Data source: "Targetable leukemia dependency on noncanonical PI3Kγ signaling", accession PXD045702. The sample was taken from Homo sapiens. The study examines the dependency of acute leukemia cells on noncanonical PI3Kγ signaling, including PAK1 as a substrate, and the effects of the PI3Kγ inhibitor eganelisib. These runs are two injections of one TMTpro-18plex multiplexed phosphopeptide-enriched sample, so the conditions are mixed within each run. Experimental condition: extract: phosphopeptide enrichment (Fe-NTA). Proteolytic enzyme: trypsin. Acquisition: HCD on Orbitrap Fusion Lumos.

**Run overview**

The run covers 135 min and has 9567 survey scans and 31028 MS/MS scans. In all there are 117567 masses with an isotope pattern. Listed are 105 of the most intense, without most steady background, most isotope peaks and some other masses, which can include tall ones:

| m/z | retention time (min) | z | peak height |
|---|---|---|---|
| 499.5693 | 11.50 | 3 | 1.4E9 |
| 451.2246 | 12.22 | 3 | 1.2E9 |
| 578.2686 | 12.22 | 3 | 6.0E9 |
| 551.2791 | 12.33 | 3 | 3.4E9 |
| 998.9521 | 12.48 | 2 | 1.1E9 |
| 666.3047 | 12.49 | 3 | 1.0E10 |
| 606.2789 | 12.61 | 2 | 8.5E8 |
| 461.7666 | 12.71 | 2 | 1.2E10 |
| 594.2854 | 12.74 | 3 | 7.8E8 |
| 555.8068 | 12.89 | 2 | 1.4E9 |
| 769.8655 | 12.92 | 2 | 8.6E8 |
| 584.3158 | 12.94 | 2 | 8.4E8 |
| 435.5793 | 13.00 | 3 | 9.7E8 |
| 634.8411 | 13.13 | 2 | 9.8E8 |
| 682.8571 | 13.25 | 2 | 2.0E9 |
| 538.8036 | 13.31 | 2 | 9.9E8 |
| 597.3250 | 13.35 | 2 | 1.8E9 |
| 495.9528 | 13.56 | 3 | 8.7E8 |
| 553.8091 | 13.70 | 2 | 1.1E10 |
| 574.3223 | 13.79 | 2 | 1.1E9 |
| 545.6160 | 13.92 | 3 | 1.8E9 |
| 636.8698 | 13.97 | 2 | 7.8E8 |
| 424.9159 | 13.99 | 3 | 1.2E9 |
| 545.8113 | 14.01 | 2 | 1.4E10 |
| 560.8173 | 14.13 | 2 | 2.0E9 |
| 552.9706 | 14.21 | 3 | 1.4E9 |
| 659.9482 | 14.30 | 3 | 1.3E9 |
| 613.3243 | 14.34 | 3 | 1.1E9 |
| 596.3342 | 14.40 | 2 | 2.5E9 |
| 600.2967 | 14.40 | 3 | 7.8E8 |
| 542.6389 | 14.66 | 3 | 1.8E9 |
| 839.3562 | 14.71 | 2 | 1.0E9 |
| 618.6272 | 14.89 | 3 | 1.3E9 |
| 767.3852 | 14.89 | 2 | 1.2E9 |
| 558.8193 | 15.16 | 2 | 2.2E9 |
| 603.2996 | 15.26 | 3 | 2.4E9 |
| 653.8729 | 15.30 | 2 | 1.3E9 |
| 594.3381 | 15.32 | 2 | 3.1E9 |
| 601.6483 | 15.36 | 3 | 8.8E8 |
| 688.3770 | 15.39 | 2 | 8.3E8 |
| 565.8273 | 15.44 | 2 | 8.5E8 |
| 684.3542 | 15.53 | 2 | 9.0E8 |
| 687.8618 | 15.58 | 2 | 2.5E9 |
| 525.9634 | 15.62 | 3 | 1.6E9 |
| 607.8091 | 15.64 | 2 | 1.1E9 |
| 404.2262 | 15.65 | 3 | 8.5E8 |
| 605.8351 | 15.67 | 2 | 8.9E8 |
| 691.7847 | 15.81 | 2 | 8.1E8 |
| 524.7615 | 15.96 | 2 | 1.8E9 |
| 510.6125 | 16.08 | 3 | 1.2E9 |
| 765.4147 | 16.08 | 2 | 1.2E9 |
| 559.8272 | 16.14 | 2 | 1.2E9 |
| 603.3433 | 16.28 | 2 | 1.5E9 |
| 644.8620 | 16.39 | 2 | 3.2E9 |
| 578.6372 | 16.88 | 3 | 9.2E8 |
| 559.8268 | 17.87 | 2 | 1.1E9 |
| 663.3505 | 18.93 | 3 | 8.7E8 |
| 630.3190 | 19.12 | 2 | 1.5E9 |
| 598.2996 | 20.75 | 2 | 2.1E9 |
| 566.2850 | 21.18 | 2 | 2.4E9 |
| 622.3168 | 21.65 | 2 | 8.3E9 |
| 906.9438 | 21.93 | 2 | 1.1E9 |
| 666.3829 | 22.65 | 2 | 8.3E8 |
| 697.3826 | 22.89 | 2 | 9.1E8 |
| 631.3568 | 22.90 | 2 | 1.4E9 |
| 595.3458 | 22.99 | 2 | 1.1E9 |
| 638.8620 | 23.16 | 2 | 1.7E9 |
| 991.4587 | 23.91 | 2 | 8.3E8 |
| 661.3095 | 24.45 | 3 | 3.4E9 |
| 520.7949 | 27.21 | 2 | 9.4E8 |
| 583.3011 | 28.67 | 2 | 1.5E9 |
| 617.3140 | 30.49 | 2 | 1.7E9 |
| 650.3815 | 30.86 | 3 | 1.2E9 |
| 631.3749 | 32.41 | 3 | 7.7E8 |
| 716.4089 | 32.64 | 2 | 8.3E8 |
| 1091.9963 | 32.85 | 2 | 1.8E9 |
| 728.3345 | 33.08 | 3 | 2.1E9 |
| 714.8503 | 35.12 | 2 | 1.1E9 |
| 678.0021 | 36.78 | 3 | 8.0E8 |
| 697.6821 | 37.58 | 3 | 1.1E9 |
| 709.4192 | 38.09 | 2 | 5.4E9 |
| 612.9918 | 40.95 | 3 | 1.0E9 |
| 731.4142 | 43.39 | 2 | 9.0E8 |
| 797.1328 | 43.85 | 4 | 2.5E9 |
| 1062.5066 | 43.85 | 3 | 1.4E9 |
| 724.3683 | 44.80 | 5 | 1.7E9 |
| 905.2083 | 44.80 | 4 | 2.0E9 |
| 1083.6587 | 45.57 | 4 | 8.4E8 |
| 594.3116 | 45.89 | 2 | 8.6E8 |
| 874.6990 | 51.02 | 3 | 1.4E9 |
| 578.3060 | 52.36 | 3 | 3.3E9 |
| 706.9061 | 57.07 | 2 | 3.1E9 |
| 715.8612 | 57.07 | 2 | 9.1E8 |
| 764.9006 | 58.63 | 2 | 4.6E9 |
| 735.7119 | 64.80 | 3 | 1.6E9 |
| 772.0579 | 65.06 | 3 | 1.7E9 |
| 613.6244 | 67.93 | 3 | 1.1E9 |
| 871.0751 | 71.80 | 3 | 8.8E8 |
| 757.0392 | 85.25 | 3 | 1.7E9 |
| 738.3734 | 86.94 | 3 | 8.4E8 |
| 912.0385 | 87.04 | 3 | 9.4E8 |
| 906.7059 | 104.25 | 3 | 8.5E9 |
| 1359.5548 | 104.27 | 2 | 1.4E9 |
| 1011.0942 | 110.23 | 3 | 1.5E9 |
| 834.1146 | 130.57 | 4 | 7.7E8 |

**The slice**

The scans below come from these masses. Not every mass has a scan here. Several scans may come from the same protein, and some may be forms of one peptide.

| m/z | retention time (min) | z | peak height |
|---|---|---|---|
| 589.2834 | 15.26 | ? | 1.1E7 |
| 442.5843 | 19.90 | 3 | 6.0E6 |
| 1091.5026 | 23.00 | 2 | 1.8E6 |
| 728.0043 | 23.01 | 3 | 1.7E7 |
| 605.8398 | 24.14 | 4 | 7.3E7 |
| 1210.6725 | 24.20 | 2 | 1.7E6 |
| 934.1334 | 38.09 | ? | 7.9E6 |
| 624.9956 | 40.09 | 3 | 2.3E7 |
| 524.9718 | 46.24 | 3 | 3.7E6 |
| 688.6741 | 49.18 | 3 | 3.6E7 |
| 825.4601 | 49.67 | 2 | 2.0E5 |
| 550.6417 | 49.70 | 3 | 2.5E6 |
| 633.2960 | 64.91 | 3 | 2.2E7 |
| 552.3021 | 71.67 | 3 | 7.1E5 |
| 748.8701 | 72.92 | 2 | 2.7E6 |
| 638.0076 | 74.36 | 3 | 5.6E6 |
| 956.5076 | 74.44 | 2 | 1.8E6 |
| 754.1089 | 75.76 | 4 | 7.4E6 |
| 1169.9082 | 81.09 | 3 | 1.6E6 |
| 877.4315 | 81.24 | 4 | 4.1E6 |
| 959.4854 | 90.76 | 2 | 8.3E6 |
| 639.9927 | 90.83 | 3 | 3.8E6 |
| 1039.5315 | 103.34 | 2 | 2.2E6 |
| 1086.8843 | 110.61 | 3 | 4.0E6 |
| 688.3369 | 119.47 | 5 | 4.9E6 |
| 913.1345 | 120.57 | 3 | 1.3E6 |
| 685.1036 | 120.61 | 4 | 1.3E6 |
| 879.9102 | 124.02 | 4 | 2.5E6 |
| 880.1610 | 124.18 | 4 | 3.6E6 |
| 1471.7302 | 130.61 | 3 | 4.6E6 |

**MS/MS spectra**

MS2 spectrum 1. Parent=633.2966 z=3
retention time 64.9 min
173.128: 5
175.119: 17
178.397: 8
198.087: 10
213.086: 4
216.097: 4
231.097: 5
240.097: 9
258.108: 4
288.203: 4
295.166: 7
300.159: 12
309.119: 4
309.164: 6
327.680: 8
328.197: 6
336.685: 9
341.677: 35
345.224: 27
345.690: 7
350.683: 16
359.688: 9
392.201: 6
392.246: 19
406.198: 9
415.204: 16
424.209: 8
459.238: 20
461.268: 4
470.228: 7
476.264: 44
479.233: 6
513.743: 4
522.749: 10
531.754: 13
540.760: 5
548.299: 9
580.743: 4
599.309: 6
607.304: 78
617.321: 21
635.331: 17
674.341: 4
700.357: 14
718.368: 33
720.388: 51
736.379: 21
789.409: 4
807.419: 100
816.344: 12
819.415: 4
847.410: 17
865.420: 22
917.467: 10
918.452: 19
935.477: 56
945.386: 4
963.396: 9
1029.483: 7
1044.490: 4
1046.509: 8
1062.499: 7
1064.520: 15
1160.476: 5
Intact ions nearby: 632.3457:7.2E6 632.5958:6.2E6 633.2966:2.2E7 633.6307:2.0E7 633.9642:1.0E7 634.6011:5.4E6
Labelled peaks: y1 175.12, y2 288.20, y3 345.22, y4 476.26, y5 607.30, y6 720.39, y7 807.42, y8 935.48, y9 1064.52, b1 392.25, b6 963.40, y3-NH3 328.20, y4-NH3 459.24, y7-H2O 789.41, y8-H2O 917.47, y8-NH3 918.45, y9-H2O 1046.51, b2-H2O 461.27, b3-H3PO4 548.30, b4-H3PO4 635.33, b5-H3PO4 736.38, b5-H2O 816.34, b6-H3PO4 865.42, b6-H2O 945.39, b8-H2O 1160.48, QS-H2O internal 198.09, TE-H2O internal 213.09, QS internal 216.10, TE internal 231.10, EQ-H2O internal 240.10, EQ internal 258.11
Candidates:
1. [TMTpro]-SSS[Phospho]STEQSLMMGLR, uncertain, 45%
2. [TMTpro]-SS[Phospho]SSTEQSLMMGLR, uncertain, 40%
3. [TMTpro]-SSSS[Phospho]TEQSLMMGLR, outside chance, 10%
Localization is not certain.

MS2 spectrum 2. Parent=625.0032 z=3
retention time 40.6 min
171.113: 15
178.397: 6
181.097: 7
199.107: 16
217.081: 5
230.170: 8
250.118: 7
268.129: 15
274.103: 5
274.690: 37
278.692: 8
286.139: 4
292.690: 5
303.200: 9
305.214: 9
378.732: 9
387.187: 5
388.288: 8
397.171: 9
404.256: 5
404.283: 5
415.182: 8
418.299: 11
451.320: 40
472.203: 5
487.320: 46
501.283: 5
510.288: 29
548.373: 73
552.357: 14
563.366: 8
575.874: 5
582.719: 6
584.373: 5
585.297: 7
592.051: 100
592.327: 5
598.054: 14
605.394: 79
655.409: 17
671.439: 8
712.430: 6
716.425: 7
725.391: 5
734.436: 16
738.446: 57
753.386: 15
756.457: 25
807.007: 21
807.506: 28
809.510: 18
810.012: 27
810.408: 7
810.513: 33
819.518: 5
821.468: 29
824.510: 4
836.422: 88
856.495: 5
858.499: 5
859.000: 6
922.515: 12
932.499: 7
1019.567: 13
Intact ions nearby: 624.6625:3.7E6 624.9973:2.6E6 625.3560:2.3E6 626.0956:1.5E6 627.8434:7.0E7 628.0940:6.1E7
Labelled peaks: y1 451.32, y2 548.37, y2(2+) 274.69, y3 605.39, y3(2+) 303.20, y4 734.44, y5 821.47, y6 922.52, y7 1019.57, y7(2+) 510.29, b1 418.30, b2 585.30, b4 753.39, y4-H2O 716.43, y7-H2O(2+) 501.28, b2-H3PO4 487.32, b3-H3PO4 584.37, b4-H3PO4 655.41, b5-H3PO4 756.46, b5-H2O 836.42, a4 725.39, TP-CO internal 171.11, TP-H2O internal 181.10, TP internal 199.11, SE internal 217.08, PTS-H2O internal 268.13, SEG internal 274.10, PTS internal 286.14, TPTS internal 387.19, PTSE internal 415.18, PTSEG internal 472.20, tag ion 305.21
Candidates:
1. [TMTpro]-LS[Phospho]PATPTSEGPK[TMTpro], secure, 99%

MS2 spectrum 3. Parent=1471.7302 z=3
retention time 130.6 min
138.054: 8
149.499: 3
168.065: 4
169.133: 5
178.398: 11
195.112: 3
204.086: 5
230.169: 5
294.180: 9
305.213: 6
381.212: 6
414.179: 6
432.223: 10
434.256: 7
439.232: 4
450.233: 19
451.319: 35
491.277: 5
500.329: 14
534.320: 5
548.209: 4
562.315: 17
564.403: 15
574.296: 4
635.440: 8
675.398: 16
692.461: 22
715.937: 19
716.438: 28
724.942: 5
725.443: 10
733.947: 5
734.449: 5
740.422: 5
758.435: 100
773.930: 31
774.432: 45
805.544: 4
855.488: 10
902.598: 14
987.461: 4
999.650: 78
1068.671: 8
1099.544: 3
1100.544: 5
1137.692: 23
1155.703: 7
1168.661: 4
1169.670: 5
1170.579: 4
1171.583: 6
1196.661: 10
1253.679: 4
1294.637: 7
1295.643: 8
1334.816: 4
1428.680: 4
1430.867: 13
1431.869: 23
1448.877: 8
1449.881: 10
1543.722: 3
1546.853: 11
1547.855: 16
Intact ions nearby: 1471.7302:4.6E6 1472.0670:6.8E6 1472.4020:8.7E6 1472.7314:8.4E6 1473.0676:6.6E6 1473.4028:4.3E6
Labelled peaks: y1 451.32, y2 564.40, y3 635.44, y4 692.46, y5 805.54, y6 902.60, y7 999.65, y7(2+) 500.33, y9 1253.68, y12 1546.85, y12(2+) 773.93, b1 434.26, b2 491.28, b3 562.32, b4 675.40, b9 1294.64, y8-H3PO4 1068.67, y9-H3PO4 1155.70, y12-H3PO4 1448.88, y12-H3PO4(2+) 724.94, b5-H3PO4 758.44, b6-H3PO4 855.49, b9-H3PO4 1196.66, a3 534.32, PP internal 195.11, PPV internal 294.18, PPVS internal 381.21, PGMQ internal 414.18, PPPF internal 439.23, PPVSS[Phospho] internal 548.21, tag ion 305.21, y12(2+) M+1 774.43, b9 M+1 1295.64, y12-H3PO4 M+1 1449.88, y12 M+1 1547.86
Candidates:
1. [TMTpro]-EGALT[Phospho]PPPFPSSFELAQENGPGMQPPVSS[Phospho]PPLGALK[TMTpro], probable, 85%

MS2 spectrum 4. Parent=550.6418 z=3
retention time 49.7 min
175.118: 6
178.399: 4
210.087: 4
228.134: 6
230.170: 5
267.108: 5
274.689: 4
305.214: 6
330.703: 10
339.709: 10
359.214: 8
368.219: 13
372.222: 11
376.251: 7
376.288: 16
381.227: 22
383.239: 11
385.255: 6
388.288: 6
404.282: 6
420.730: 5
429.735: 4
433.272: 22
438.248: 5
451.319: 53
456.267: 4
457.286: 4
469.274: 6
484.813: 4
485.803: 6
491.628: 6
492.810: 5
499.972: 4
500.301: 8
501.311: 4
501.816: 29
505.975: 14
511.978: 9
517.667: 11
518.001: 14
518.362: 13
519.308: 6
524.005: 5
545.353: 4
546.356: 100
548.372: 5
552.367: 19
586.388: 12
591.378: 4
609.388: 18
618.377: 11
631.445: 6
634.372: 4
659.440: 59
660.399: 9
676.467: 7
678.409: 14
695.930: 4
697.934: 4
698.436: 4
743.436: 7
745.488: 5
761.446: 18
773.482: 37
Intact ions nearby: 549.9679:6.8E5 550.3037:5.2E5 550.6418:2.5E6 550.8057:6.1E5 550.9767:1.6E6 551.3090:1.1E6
Labelled peaks: y1 451.32, y2 552.37, y3 609.39, b1 376.25, b2 433.27, b3 546.36, b4 659.44, b5 773.48, y3-H2O 591.38, y4-H3PO4 678.41, y4-H3PO4(2+) 339.71, a3 518.36, a4 631.45, a5 745.49, LN internal 228.13, tag ion 305.21
Candidates:
1. [TMTpro]-AGLLNTS[Phospho]GTK[TMTpro], secure, 98%

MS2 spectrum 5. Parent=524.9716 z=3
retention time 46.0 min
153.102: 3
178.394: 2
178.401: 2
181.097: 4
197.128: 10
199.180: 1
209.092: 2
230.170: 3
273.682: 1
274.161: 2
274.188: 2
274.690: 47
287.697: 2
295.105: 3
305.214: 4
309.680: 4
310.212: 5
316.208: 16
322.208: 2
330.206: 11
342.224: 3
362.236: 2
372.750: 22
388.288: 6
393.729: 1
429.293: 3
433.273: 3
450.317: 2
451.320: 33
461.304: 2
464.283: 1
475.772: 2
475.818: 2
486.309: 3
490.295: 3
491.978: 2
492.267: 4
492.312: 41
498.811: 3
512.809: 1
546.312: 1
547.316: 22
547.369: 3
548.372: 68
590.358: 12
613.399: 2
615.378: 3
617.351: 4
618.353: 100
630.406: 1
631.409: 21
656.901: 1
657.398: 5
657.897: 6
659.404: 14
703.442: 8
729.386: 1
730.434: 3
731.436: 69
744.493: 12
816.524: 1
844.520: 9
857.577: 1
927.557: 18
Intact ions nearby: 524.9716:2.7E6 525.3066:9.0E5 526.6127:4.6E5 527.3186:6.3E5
Labelled peaks: y1 451.32, y2 548.37, y2(2+) 274.69, y3 729.39, b1 362.24, b2 433.27, b3 490.30, b4 547.32, b5 618.35, b6 731.44, b7 844.52, y3-H3PO4 631.41, y3-H3PO4(2+) 316.21, y4-H3PO4 744.49, y4-H3PO4(2+) 372.75, y5-H3PO4 857.58, y5-H3PO4(2+) 429.29, b8-H3PO4 927.56, a5 590.36, a6 703.44, a7 816.52, prec-H3PO4(3+) 492.31, LT[Phospho] internal 295.11, tag ion 305.21
Candidates:
1. [TMTpro]-GAGGALLT[Phospho]PK[TMTpro], secure, 99%

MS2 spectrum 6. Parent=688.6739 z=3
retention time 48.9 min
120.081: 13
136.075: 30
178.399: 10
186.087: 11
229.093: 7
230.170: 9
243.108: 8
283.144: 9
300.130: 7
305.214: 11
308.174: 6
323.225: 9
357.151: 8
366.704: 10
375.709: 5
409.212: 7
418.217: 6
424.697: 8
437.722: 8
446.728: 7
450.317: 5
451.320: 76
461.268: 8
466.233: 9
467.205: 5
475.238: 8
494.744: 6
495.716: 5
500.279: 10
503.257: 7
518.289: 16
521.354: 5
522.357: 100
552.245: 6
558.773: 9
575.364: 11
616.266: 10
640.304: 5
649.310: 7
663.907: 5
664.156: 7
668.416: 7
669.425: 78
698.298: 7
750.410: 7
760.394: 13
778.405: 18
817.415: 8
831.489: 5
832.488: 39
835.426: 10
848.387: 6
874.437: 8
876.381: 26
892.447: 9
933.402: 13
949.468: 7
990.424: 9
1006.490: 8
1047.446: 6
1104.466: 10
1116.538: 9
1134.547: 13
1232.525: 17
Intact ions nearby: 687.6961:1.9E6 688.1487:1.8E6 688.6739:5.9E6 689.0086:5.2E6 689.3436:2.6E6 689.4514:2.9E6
Labelled peaks: y1 451.32, y2 522.36, y3 669.43, y4 832.49, b3 616.27, b5 876.38, b6 933.40, b7 990.42, b8 1047.45, b9 1104.47, b10 1232.53, b2-H3PO4 461.27, b3-H3PO4 518.29, b5-H3PO4 778.41, b6-H3PO4 835.43, b7-H3PO4 892.45, b8-H3PO4 949.47, b9-H3PO4 1006.49, b10-H3PO4 1134.55, a5 848.39, GQ internal 186.09, GGGG internal 229.09, GGQ internal 243.11, GGGQ internal 300.13, Imm-F 120.08, Imm-Y 136.08, tag ion 305.21
Candidates:
1. [TMTpro]-S[Phospho]SGPYGGGGQYFAK[TMTpro], favoured, 80%
2. [TMTpro]-SS[Phospho]GPYGGGGQYFAK[TMTpro], outside chance, 15%
Localization is not certain.

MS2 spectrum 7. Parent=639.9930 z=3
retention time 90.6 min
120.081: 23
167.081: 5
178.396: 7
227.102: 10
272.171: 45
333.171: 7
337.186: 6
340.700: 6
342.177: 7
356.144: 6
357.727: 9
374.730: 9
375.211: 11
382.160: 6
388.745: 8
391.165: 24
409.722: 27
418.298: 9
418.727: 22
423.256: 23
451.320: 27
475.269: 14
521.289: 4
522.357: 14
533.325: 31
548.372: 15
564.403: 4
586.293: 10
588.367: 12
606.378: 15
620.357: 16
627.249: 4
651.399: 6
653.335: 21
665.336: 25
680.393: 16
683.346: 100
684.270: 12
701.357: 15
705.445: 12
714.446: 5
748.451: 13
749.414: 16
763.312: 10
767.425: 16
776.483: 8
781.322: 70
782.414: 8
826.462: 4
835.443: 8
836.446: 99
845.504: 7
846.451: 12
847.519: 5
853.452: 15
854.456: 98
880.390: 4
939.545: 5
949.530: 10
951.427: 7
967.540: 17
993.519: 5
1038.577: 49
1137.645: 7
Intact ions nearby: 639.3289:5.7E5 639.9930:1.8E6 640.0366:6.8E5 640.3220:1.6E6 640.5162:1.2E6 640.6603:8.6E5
Labelled peaks: y2 272.17, y5 627.25, y6 684.27, y7 781.32, y7(2+) 391.17, y8 880.39, y9 951.43, b1 418.30, b2 533.33, b3 680.39, b4 767.43, b5 854.46, b6 967.54, b7 1038.58, b8 1137.65, y6-H3PO4 586.29, y7-H3PO4 683.35, y7-H2O 763.31, y7-H3PO4(2+) 342.18, y7-H2O(2+) 382.16, y8-H3PO4 782.41, y9-H3PO4 853.45, b4-H2O 749.41, b5-H2O 836.45, b6-H2O 949.53, a5 826.46, a6 939.55, Imm-F 120.08
Candidates:
1. [TMTpro]-IDFSSIAVPGTSS[Phospho]PR, probable, 90%
2. [TMTpro]-IDFSSIAVPGTS[Phospho]SPR, outside chance, 5%
Localization is not certain.

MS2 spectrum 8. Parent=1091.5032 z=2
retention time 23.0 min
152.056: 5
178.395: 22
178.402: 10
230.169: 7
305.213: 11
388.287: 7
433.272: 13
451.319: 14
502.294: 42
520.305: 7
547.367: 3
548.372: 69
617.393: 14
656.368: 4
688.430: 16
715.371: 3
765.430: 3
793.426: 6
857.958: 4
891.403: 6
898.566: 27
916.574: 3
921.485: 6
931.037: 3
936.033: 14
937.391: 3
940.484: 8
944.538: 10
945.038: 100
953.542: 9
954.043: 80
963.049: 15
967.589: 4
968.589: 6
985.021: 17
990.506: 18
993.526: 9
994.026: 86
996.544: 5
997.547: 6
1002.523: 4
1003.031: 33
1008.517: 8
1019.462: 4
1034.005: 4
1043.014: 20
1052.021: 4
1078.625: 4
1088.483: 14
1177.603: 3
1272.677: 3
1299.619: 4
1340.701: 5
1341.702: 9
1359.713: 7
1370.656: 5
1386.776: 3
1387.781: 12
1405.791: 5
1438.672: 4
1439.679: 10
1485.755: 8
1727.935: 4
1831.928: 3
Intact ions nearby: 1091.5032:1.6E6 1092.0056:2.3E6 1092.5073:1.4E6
Labelled peaks: y1 451.32, y2 548.37, y3 715.37, y6 996.54, b1 433.27, b5 891.40, b6 1019.46, y3-H3PO4 617.39, y4-H3PO4 688.43, y6-H3PO4 898.57, b2-H3PO4 502.29, b4-H3PO4 656.37, b5-H3PO4 793.43, b6-H3PO4 921.49, b7-H3PO4 1088.48, tag ion 305.21, y6 M+1 997.55
Candidates:
1. [TMTpro]-QS[Phospho]PGHQS[Phospho]PLAS[Phospho]PK[TMTpro], probable, 85%

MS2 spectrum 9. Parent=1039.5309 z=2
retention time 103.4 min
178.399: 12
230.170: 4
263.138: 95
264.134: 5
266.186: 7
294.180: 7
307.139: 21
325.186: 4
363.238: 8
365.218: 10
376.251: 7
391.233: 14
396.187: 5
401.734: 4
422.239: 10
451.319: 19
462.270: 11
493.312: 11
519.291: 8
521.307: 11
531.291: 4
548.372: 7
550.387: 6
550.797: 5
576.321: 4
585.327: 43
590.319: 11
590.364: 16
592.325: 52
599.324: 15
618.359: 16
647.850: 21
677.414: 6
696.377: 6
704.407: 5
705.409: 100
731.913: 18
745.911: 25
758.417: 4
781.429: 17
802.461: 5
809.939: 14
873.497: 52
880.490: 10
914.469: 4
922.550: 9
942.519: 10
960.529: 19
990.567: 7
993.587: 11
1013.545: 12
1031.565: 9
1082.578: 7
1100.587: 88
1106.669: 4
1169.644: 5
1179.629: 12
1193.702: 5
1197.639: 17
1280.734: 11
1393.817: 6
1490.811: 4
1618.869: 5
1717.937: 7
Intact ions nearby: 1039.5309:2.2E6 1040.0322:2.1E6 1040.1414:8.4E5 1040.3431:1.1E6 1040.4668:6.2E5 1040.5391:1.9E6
Labelled peaks: y2 263.14, y9 880.49, b1 376.25, b3 592.33, b4 705.41, b5 802.46, b6 873.50, b7 960.53, b8 1031.57, b7-H2O 942.52, b9-H3PO4 1100.59, b10-H3PO4 1197.64, b13-H3PO4 1490.81, b15-H3PO4 1618.87, b16-H3PO4 1717.94, a4 677.41, PPV internal 294.18, PVAG internal 325.19, PPVA internal 365.22, PPPV internal 391.23, PPVAG internal 422.24, PPPVA internal 462.27, PPPVAG internal 519.29, PPVAGV internal 521.31
Candidates:
1. [TMTpro]-ATDIPASAS[Phospho]PPPVAGVPF, secure, 99%

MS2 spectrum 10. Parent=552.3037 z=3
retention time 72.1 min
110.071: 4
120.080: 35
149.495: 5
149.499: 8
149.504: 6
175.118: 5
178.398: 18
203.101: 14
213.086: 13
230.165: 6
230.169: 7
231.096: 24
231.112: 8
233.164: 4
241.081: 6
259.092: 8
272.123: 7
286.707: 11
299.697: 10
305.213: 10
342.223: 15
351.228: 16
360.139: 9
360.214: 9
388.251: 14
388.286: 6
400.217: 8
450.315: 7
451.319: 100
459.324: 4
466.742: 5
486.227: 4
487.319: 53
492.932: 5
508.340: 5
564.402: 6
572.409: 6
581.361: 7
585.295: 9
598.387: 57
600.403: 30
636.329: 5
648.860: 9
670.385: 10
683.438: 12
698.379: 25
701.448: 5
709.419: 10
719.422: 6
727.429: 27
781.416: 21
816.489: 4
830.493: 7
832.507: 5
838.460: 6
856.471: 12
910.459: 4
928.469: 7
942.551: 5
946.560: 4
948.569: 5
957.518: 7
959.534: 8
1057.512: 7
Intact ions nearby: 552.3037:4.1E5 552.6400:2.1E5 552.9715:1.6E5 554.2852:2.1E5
Labelled peaks: y1 451.32, y2 598.39, y2(2+) 299.70, y3 727.43, y4 856.47, y5 957.52, b1 486.23, b2 585.30, b3 698.38, b5 928.47, b6 1057.51, y2-NH3 581.36, y3-H2O 709.42, y4-H2O 838.46, b2-H3PO4 487.32, b3-H3PO4 600.40, b4-H3PO4 701.45, b4-H2O 781.42, b5-H3PO4 830.49, b5-H2O 910.46, b6-H3PO4 959.53, a3 670.39, TE-CO internal 203.10, TE-H2O internal 213.09, TE internal 231.10, EE-H2O internal 241.08, EE internal 259.09, TEE internal 360.14, Imm-F 120.08, tag ion 305.21
Candidates:
1. [TMTpro]-T[Phospho]VITEEFK[TMTpro], secure, 99%

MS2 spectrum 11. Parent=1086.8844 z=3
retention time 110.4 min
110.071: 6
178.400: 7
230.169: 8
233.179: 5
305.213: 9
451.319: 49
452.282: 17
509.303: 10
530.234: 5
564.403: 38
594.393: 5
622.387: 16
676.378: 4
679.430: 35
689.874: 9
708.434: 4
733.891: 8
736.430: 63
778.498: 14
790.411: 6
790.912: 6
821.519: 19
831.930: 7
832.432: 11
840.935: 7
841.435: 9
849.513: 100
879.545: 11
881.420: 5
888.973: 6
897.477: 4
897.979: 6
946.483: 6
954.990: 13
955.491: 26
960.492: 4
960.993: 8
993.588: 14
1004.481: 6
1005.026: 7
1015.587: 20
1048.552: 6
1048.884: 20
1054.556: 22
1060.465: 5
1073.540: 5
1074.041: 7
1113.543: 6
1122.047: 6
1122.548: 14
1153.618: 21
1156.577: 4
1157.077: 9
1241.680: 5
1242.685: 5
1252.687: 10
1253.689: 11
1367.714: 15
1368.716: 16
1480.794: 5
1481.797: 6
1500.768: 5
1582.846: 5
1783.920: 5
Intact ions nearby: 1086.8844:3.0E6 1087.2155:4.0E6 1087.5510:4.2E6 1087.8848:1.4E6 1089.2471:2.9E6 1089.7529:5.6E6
Labelled peaks: y1 451.32, y2 564.40, y3 679.43, y4 778.50, y5 879.55, y6 993.59, y7 1153.62, y8 1252.69, y9 1367.71, y10 1480.79, y14(2+) 960.49, y16(2+) 1073.54, b1 452.28, b2 509.30, b3 622.39, b4 736.43, b5 849.51, y18-H3PO4(2+) 1156.58, b7-H3PO4 1015.59, b9-H3PO4 1241.68, b10-H3PO4(2+) 689.87, b12-H3PO4(2+) 790.41, b13-H3PO4(2+) 840.94, b14-H3PO4(2+) 897.48, b15-H3PO4(2+) 954.99, a3 594.39, a4 708.43, a5 821.52, Imm-H 110.07, tag ion 305.21, b12-H3PO4(2+) M+1 790.91, b13-H3PO4(2+) M+1 841.44, b14-H3PO4(2+) M+1 897.98, b15-H3PO4(2+) M+1 955.49, y14(2+) M+1 960.99, y16(2+) M+1 1074.04, y18-H3PO4(2+) M+1 1157.08, b9-H3PO4 M+1 1242.69, y8 M+1 1253.69, y9 M+1 1368.72, y10 M+1 1481.80
Candidates:
1. [TMTpro]-FGINIPS[Phospho]PEHSNTIDVC[Carbamidomethyl]NTVDIK[TMTpro], secure, 99%

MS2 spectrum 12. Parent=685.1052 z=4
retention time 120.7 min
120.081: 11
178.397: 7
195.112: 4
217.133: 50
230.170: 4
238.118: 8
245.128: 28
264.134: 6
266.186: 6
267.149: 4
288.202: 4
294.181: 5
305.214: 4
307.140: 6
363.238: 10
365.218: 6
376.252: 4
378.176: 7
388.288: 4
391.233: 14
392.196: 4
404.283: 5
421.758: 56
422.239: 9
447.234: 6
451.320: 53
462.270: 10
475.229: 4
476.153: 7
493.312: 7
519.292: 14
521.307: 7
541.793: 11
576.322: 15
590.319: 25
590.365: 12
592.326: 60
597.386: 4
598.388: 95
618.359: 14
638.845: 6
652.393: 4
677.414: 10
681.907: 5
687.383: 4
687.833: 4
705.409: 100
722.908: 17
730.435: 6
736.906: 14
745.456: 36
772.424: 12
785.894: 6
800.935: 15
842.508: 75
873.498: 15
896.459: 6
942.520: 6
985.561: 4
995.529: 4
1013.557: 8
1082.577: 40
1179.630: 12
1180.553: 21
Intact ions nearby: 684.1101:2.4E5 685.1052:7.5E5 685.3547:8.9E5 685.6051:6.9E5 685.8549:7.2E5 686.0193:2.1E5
Against scan 9, this peptide measures about 659.34 Da heavier. Recurring here: that scan's b1, b3, b4 and b6.
Labelled peaks: y1 451.32, y2 598.39, y3 745.46, y4 842.51, y4(2+) 421.76, y10(2+) 681.91, y11(2+) 730.44, b1 376.25, b3 592.33, b4 705.41, b6 873.50, b7-H3PO4 942.52, b8-H3PO4 1013.56, b9-H3PO4 1180.55, a4 677.41, PP internal 195.11, PF-CO internal 217.13, PF internal 245.13, PPV internal 294.18, PPVA internal 365.22, PPPV internal 391.23, PFF internal 392.20, PPVAG internal 422.24, PPPVA internal 462.27, PPPVAG internal 519.29, PPVAGV internal 521.31, Imm-F 120.08, tag ion 305.21
Candidates:
1. [TMTpro]-ATDIPAS[Phospho]AS[Phospho]PPPVAGVPFFK[TMTpro], secure, 99%

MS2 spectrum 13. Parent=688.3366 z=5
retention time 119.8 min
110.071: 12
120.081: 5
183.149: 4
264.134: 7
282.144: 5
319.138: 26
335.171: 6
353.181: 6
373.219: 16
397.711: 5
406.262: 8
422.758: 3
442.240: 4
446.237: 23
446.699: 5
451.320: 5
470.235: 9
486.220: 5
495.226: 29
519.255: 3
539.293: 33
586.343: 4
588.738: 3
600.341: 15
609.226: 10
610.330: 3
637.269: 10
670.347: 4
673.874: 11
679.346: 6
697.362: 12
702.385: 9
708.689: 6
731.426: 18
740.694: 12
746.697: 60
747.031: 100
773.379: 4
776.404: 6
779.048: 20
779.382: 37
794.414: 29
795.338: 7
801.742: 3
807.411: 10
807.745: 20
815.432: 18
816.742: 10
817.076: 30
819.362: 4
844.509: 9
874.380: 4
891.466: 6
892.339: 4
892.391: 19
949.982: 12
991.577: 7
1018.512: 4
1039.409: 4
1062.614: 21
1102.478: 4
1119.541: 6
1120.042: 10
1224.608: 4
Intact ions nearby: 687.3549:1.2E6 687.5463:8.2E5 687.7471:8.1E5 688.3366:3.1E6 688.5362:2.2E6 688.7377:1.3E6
Labelled peaks: y3 373.22, y5 637.27, y5(2+) 319.14, y7 795.34, y8 892.39, y8(2+) 446.70, y9(2+) 495.23, b1 406.26, b4 731.43, b5 844.51, b6 991.58, b7 1062.61, b8(2+) 600.34, b9(2+) 673.87, b10(2+) 702.39, b12(2+) 815.43, b15(2+) 949.98, b16(2+) 1018.51, b16(3+) 679.35, b18(2+) 1119.54, b18(3+) 746.70, b19(3+) 779.05, b20(2+) 1224.61, b20(3+) 816.74, y4-H3PO4 442.24, y5-H3PO4 539.29, y6-H3PO4 610.33, y7-H3PO4 697.36, y8-H3PO4 794.41, y8-H2O 874.38, y8-H3PO4(2+) 397.71, y9-H3PO4 891.47, y9-H3PO4(2+) 446.24, y9-H2O(2+) 486.22, PPS-H2O internal 264.13, PPS internal 282.14, PPSA internal 353.18, PGDHSD internal 609.23, Imm-H 110.07, Imm-F 120.08, b18(3+) M+1 747.03, b19(3+) M+1 779.38, b20(3+) M+1 817.08, b18(2+) M+1 1120.04
Candidates:
1. [TMTpro]-TPLDLFAHFGPEPGDHSDPLPPSAPS[Phospho]PTR selected as M+1, secure, 99%

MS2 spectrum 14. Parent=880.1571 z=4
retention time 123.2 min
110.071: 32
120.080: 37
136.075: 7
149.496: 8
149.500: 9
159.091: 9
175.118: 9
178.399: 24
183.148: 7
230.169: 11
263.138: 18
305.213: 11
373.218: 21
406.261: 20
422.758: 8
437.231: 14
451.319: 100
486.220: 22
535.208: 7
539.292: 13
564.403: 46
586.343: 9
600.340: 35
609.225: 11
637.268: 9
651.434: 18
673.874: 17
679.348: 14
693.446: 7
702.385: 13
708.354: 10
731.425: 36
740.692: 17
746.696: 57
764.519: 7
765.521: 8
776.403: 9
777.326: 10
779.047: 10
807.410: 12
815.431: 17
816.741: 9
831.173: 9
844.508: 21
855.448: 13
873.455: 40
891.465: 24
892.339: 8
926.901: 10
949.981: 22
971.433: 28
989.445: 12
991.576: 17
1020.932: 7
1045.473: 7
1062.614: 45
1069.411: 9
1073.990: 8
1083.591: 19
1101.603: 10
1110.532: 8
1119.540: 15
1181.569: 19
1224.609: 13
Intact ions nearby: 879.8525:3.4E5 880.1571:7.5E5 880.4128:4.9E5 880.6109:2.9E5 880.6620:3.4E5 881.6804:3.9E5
Labelled peaks: y1 175.12, y3 373.22, y5 637.27, y9 1069.41, y9(2+) 535.21, b1 406.26, b4 731.43, b5 844.51, b6 991.58, b7 1062.61, b8(2+) 600.34, b9(2+) 673.87, b10(2+) 702.39, b12(2+) 815.43, b15(2+) 949.98, b16(3+) 679.35, b17(3+) 708.35, b18(2+) 1119.54, b18(3+) 746.70, b19(3+) 779.05, b20(2+) 1224.61, b20(3+) 816.74, y5-H3PO4 539.29, y7-H3PO4 777.33, y9-H3PO4 971.43, y9-H3PO4(2+) 486.22, y11-H3PO4 1181.57, b18-H2O(2+) 1110.53, PGDHSD internal 609.23, Imm-H 110.07, Imm-F 120.08, tag ion 305.21
Candidates:
1. [TMTpro]-TPLDLFAHFGPEPGDHSDPLPPS[Phospho]APS[Phospho]PTR selected as M+1, secure, 99%

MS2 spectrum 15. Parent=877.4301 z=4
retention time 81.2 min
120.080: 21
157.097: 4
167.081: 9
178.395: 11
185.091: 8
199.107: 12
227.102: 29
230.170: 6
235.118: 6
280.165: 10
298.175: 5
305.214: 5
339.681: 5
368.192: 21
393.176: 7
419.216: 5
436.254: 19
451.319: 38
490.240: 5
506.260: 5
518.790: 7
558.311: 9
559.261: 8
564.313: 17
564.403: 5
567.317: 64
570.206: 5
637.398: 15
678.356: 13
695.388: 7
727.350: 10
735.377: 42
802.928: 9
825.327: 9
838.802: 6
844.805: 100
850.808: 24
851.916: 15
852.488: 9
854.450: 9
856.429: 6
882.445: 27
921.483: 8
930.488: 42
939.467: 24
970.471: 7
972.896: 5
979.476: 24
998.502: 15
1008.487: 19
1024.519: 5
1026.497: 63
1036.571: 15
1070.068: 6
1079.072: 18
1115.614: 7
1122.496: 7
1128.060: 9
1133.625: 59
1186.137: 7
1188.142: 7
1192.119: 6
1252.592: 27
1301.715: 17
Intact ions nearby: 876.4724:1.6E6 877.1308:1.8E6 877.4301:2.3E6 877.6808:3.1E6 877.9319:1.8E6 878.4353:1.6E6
Labelled peaks: y1 451.32, y2 637.40, y5 852.49, y7 1036.57, y7(2+) 518.79, y8 1133.63, y8(2+) 567.32, y10 1301.72, y13(2+) 851.92, y16(2+) 979.48, y19(2+) 1128.06, b1 436.25, b2 564.31, b3 678.36, b4 735.38, b5 882.45, b6 939.47, b7 1026.50, b9 1252.59, y8-H2O 1115.61, y8-H2O(2+) 558.31, y13-H3PO4(2+) 802.93, y16-H3PO4(2+) 930.49, y16-H2O(2+) 970.47, y19-H3PO4(2+) 1079.07, y21-H3PO4(2+) 1192.12, b7-H2O 1008.49, a5 854.45, a7 998.50, SP-CO internal 157.10, SP-H2O internal 167.08, SP internal 185.09, TP internal 199.11, PE internal 227.10, PH internal 235.12, PSL-H2O internal 280.17, PSL internal 298.18, PGTPH internal 490.24, PHS[Phospho]PA internal 570.21, Imm-F 120.08, tag ion 305.21
Candidates:
1. [TMTpro]-MQNGFGSPEPSLPGTPHS[Phospho]PAPPSGGTWK[TMTpro], secure, 98%

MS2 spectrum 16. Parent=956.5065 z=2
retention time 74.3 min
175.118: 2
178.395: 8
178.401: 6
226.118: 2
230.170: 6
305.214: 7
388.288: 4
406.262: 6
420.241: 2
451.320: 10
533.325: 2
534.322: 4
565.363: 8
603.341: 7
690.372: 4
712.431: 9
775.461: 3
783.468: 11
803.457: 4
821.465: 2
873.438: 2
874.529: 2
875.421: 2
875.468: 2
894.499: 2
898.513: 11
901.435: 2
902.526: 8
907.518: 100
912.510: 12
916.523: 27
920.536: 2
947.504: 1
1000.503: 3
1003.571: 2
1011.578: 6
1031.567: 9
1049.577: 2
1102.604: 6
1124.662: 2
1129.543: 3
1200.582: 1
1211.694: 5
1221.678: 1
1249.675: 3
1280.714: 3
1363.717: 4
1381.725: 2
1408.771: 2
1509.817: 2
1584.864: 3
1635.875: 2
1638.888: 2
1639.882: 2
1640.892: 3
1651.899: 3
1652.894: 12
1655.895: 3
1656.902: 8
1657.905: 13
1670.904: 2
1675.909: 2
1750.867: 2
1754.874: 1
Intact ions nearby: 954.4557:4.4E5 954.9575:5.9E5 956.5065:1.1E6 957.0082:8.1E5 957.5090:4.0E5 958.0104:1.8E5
Labelled peaks: y1 451.32, y2 565.36, y3 712.43, y4 783.47, y5 912.51, y6 1011.58, y7 1124.66, y8 1211.69, b1 406.26, b2 534.32, b5 901.44, b6 1000.50, b7 1129.54, b8 1200.58, y5-H2O 894.50, y9-H3PO4 1280.71, y10-H3PO4 1408.77, b3-H3PO4 603.34, b4-H3PO4 690.37, b5-H3PO4 803.46, b6-H3PO4 902.53, b7-H3PO4 1031.57, b8-H3PO4 1102.60, b9-H3PO4 1249.68, b10-H3PO4 1363.72, a5 873.44, prec-H3PO4(2+) 907.52, prec-H2O(2+) 947.50, tag ion 305.21
Candidates:
1. [TMTpro]-TQS[Phospho]SLVEAFNK[TMTpro], secure, 98%

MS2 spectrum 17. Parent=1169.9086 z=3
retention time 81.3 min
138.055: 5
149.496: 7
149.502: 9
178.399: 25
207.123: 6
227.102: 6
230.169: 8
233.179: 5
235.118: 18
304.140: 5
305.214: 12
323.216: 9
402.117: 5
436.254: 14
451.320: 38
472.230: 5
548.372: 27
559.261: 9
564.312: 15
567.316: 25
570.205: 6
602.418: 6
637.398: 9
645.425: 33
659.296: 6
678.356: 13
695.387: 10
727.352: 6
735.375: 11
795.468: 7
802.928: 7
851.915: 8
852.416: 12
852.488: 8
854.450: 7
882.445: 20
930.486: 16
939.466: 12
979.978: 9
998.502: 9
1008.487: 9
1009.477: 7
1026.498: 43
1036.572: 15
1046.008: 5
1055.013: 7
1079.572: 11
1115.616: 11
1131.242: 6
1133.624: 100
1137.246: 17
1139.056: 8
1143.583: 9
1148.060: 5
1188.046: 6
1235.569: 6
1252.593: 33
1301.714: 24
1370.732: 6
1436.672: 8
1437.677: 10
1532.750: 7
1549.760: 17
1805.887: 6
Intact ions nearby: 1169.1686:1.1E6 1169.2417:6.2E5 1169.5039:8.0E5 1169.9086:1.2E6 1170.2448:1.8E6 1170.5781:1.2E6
Labelled peaks: y1 451.32, y2 637.40, y4 795.47, y5 852.49, y7 1036.57, y8 1133.62, y8(2+) 567.32, y10 1301.71, y13(2+) 851.92, b1 436.25, b2 564.31, b3 678.36, b4 735.38, b5 882.45, b6 939.47, b7 1026.50, b9 1252.59, b11 1436.67, b12 1549.76, y8-H2O 1115.62, y11-H3PO4 1370.73, y13-H3PO4(2+) 802.93, y16-H3PO4(2+) 930.49, y20-H3PO4(2+) 1143.58, b7-H2O 1008.49, b7-NH3 1009.48, b9-NH3 1235.57, a5 854.45, a7 998.50, PH-CO internal 207.12, PE internal 227.10, PH internal 235.12, PHS[Phospho] internal 402.12, PHS[Phospho]PA internal 570.21, tag ion 305.21, y13(2+) M+1 852.42, b11 M+1 1437.68
Candidates:
1. [TMTpro]-MQNGFGSPEPSLPGTPHS[Phospho]PAPPSGGTWK[TMTpro] selected as M+1, secure, 99%

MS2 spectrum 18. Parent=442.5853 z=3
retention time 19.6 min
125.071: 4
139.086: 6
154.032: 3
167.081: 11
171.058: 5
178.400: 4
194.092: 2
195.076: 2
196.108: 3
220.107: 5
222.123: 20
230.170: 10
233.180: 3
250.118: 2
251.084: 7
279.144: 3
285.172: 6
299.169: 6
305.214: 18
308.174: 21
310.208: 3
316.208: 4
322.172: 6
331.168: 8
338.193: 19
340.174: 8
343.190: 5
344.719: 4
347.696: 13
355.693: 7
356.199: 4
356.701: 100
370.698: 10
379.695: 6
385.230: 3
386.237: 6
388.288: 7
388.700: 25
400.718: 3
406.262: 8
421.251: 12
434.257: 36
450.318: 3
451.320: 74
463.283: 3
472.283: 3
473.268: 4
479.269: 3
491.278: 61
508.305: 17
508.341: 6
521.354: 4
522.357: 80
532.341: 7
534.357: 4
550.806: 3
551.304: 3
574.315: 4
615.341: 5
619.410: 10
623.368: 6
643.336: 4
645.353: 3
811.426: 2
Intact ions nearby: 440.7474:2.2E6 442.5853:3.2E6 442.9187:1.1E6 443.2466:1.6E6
Labelled peaks: nothing assigned
Candidates: unidentified

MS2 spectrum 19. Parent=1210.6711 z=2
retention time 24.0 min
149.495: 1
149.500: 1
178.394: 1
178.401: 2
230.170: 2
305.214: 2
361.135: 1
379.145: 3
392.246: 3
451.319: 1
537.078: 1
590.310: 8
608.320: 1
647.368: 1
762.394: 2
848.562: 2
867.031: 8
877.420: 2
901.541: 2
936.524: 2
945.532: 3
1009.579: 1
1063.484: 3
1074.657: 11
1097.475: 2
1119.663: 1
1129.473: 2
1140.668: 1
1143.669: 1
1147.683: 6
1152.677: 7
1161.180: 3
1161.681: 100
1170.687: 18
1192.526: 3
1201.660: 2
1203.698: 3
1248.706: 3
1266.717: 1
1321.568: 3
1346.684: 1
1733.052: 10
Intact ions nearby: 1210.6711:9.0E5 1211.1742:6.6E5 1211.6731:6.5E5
Labelled peaks: y1 451.32, y4 848.56, y6 1074.66, y7 1203.70, y9 1733.05, y9(2+) 867.03, b1 392.25, b6 1346.68, y10-H3PO4(2+) 901.54, b3-H3PO4 590.31, b5-H3PO4 1119.66, b6-H3PO4 1248.71, b11-H3PO4(2+) 936.52, prec-H3PO4(2+) 1161.68, prec-H2O(2+) 1201.66, tag ion 305.21
Candidates:
1. [TMTpro]-SES[Phospho]PK[TMTpro]EPEQLRK[TMTpro], secure, 99%

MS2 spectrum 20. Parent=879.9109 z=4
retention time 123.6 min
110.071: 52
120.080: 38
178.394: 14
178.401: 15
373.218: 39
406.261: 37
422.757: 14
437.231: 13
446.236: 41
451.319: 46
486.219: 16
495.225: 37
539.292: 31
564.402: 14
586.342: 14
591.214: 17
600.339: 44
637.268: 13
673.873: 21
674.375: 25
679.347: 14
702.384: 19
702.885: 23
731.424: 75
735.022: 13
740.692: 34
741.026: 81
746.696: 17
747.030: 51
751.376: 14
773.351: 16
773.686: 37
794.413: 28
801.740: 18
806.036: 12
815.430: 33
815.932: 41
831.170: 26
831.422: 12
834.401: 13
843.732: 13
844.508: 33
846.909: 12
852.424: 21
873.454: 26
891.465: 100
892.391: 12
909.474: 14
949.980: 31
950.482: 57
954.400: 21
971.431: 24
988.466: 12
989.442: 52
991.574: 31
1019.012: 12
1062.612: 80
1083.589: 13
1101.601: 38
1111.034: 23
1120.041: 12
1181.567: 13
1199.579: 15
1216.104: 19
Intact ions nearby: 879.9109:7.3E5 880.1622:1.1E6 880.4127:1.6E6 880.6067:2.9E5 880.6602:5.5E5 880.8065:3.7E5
Labelled peaks: y3 373.22, y5 637.27, y8 892.39, y9 989.44, y9(2+) 495.23, y11 1199.58, b1 406.26, b4 731.42, b5 844.51, b6 991.57, b7 1062.61, b8(2+) 600.34, b9(2+) 673.87, b10(2+) 702.38, b12(2+) 815.43, b15(2+) 949.98, b16(3+) 679.35, b18(3+) 773.35, y5-H3PO4 539.29, y8-H3PO4 794.41, y9-H3PO4 891.47, y9-H2O 971.43, y9-H3PO4(2+) 446.24, y9-H2O(2+) 486.22, y11-H3PO4 1101.60, y11-H2O 1181.57, Imm-H 110.07, Imm-F 120.08, b9(2+) M+1 674.38, b10(2+) M+1 702.89, b18(3+) M+1 773.69, b12(2+) M+1 815.93, b15(2+) M+1 950.48
Candidates:
1. [TMTpro]-TPLDLFAHFGPEPGDHS[Phospho]DPLPPSAPS[Phospho]PTR, secure, 98%

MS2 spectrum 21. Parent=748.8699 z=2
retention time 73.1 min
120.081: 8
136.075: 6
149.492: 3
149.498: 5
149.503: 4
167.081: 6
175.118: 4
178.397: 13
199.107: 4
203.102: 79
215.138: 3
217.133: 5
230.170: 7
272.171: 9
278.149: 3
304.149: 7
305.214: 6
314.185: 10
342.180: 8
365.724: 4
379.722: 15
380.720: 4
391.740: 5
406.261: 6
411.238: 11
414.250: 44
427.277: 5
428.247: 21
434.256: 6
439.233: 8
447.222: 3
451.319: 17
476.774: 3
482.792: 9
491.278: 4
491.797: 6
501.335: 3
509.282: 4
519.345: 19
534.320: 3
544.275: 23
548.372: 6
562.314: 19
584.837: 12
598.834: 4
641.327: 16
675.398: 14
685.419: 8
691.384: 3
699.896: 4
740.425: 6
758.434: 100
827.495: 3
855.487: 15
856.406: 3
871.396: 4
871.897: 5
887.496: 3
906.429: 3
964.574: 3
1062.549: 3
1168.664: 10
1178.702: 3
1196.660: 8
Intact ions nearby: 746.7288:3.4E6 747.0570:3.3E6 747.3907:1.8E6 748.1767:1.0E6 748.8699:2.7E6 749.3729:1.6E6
Against scan 3, the neutral mass is about 2916.44 Da lighter. Recurring here: that scan's b1, b2, b3 and b4.
Labelled peaks: y2 203.10, y4 447.22, y5 544.28, y6 641.33, b1 434.26, b2 491.28, b3 562.31, b4 675.40, b5 856.41, b5-H3PO4 758.43, b6-H3PO4 855.49, b9-H3PO4 1196.66, a1 406.26, a3 534.32, PPF internal 342.18, PPPF internal 439.23, Imm-F 120.08, tag ion 305.21
Candidates:
1. [TMTpro]-EGALT[Phospho]PPPFPS, secure, 99%

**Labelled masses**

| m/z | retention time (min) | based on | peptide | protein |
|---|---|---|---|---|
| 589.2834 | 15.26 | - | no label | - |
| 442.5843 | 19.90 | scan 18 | no label | - |
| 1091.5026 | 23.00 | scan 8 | [TMTpro]-QS[Phospho]PGHQS[Phospho]PLAS[Phospho]PK[TMTpro] | ZNF687 |
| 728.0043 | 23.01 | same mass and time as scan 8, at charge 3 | [TMTpro]-QS[Phospho]PGHQS[Phospho]PLAS[Phospho]PK[TMTpro] | ZNF687 |
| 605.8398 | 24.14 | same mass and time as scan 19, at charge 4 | [TMTpro]-SES[Phospho]PK[TMTpro]EPEQLRK[TMTpro] | HNRNPA1 (or a close relative) |
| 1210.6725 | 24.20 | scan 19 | [TMTpro]-SES[Phospho]PK[TMTpro]EPEQLRK[TMTpro] | HNRNPA1 (or a close relative) |
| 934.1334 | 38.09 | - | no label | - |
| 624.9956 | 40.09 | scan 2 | [TMTpro]-LS[Phospho]PATPTSEGPK[TMTpro] | ZNF687 |
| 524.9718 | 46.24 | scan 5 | [TMTpro]-GAGGALLT[Phospho]PK[TMTpro] | ZNF687 |
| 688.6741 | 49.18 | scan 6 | [TMTpro]-S[Phospho]SGPYGGGGQYFAK[TMTpro] (site uncertain) | HNRNPA1 (or a close relative) |
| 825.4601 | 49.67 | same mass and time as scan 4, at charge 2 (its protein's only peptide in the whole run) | [TMTpro]-AGLLNTS[Phospho]GTK[TMTpro] | VAC14 (rests on one peptide) |
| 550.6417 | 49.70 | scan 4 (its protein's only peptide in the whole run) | [TMTpro]-AGLLNTS[Phospho]GTK[TMTpro] | VAC14 (rests on one peptide) |
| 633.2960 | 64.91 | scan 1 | [TMTpro]-SSS[Phospho]STEQSLMMGLR (site uncertain) | ZNF687 |
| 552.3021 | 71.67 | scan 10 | [TMTpro]-T[Phospho]VITEEFK[TMTpro] | FUBP3 |
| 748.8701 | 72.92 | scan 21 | [TMTpro]-EGALT[Phospho]PPPFPS | ZNF687 |
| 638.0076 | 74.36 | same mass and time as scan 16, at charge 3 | [TMTpro]-TQS[Phospho]SLVEAFNK[TMTpro] | ZNF687 |
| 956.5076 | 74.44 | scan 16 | [TMTpro]-TQS[Phospho]SLVEAFNK[TMTpro] | ZNF687 |
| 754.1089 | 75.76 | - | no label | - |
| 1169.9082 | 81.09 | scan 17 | [TMTpro]-MQNGFGSPEPSLPGTPHS[Phospho]PAPPSGGTWK[TMTpro] selected as M+1 | ZNF687 |
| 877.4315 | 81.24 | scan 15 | [TMTpro]-MQNGFGSPEPSLPGTPHS[Phospho]PAPPSGGTWK[TMTpro] | ZNF687 |
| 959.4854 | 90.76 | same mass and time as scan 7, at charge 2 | [TMTpro]-IDFSSIAVPGTSS[Phospho]PR (site uncertain) | DDI2 |
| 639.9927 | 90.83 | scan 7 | [TMTpro]-IDFSSIAVPGTSS[Phospho]PR (site uncertain) | DDI2 |
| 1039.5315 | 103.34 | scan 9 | [TMTpro]-ATDIPASAS[Phospho]PPPVAGVPF | ZNF687 |
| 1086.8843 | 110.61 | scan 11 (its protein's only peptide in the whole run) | [TMTpro]-FGINIPS[Phospho]PEHSNTIDVC[Carbamidomethyl]NTVDIK[TMTpro] | MSL2 (rests on one peptide) |
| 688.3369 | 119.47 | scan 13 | [TMTpro]-TPLDLFAHFGPEPGDHSDPLPPSAPS[Phospho]PTR selected as M+1 | ZNF687 |
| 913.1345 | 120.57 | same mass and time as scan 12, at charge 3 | [TMTpro]-ATDIPAS[Phospho]AS[Phospho]PPPVAGVPFFK[TMTpro] | ZNF687 |
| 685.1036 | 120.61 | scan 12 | [TMTpro]-ATDIPAS[Phospho]AS[Phospho]PPPVAGVPFFK[TMTpro] | ZNF687 |
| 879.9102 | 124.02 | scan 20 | [TMTpro]-TPLDLFAHFGPEPGDHS[Phospho]DPLPPSAPS[Phospho]PTR | ZNF687 |
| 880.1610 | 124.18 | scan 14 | [TMTpro]-TPLDLFAHFGPEPGDHSDPLPPS[Phospho]APS[Phospho]PTR selected as M+1 | ZNF687 |
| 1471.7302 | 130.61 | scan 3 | [TMTpro]-EGALT[Phospho]PPPFPSSFELAQENGPGMQPPVSS[Phospho]PPLGALK[TMTpro] | ZNF687 |

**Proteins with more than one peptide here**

- Scans 1, 2, 3, 5, 8, 9, 12, 13, 14, 15, 16, 17, 20 and 21: 11 peptides of Zinc finger protein 687 (ZNF687, Q8N1G0). These scans cover residues 123-150, 158-222, 245-277, 373-384, 493-503, 893-902 and 1116-1129 of its 1237 residues.
- Scans 6 and 19: 2 peptides of Heterogeneous nuclear ribonucleoprotein A1 (HNRNPA1, P09651). These scans cover residues 4-15 and 337-350 of its 372 residues. Each could also come from a close relative.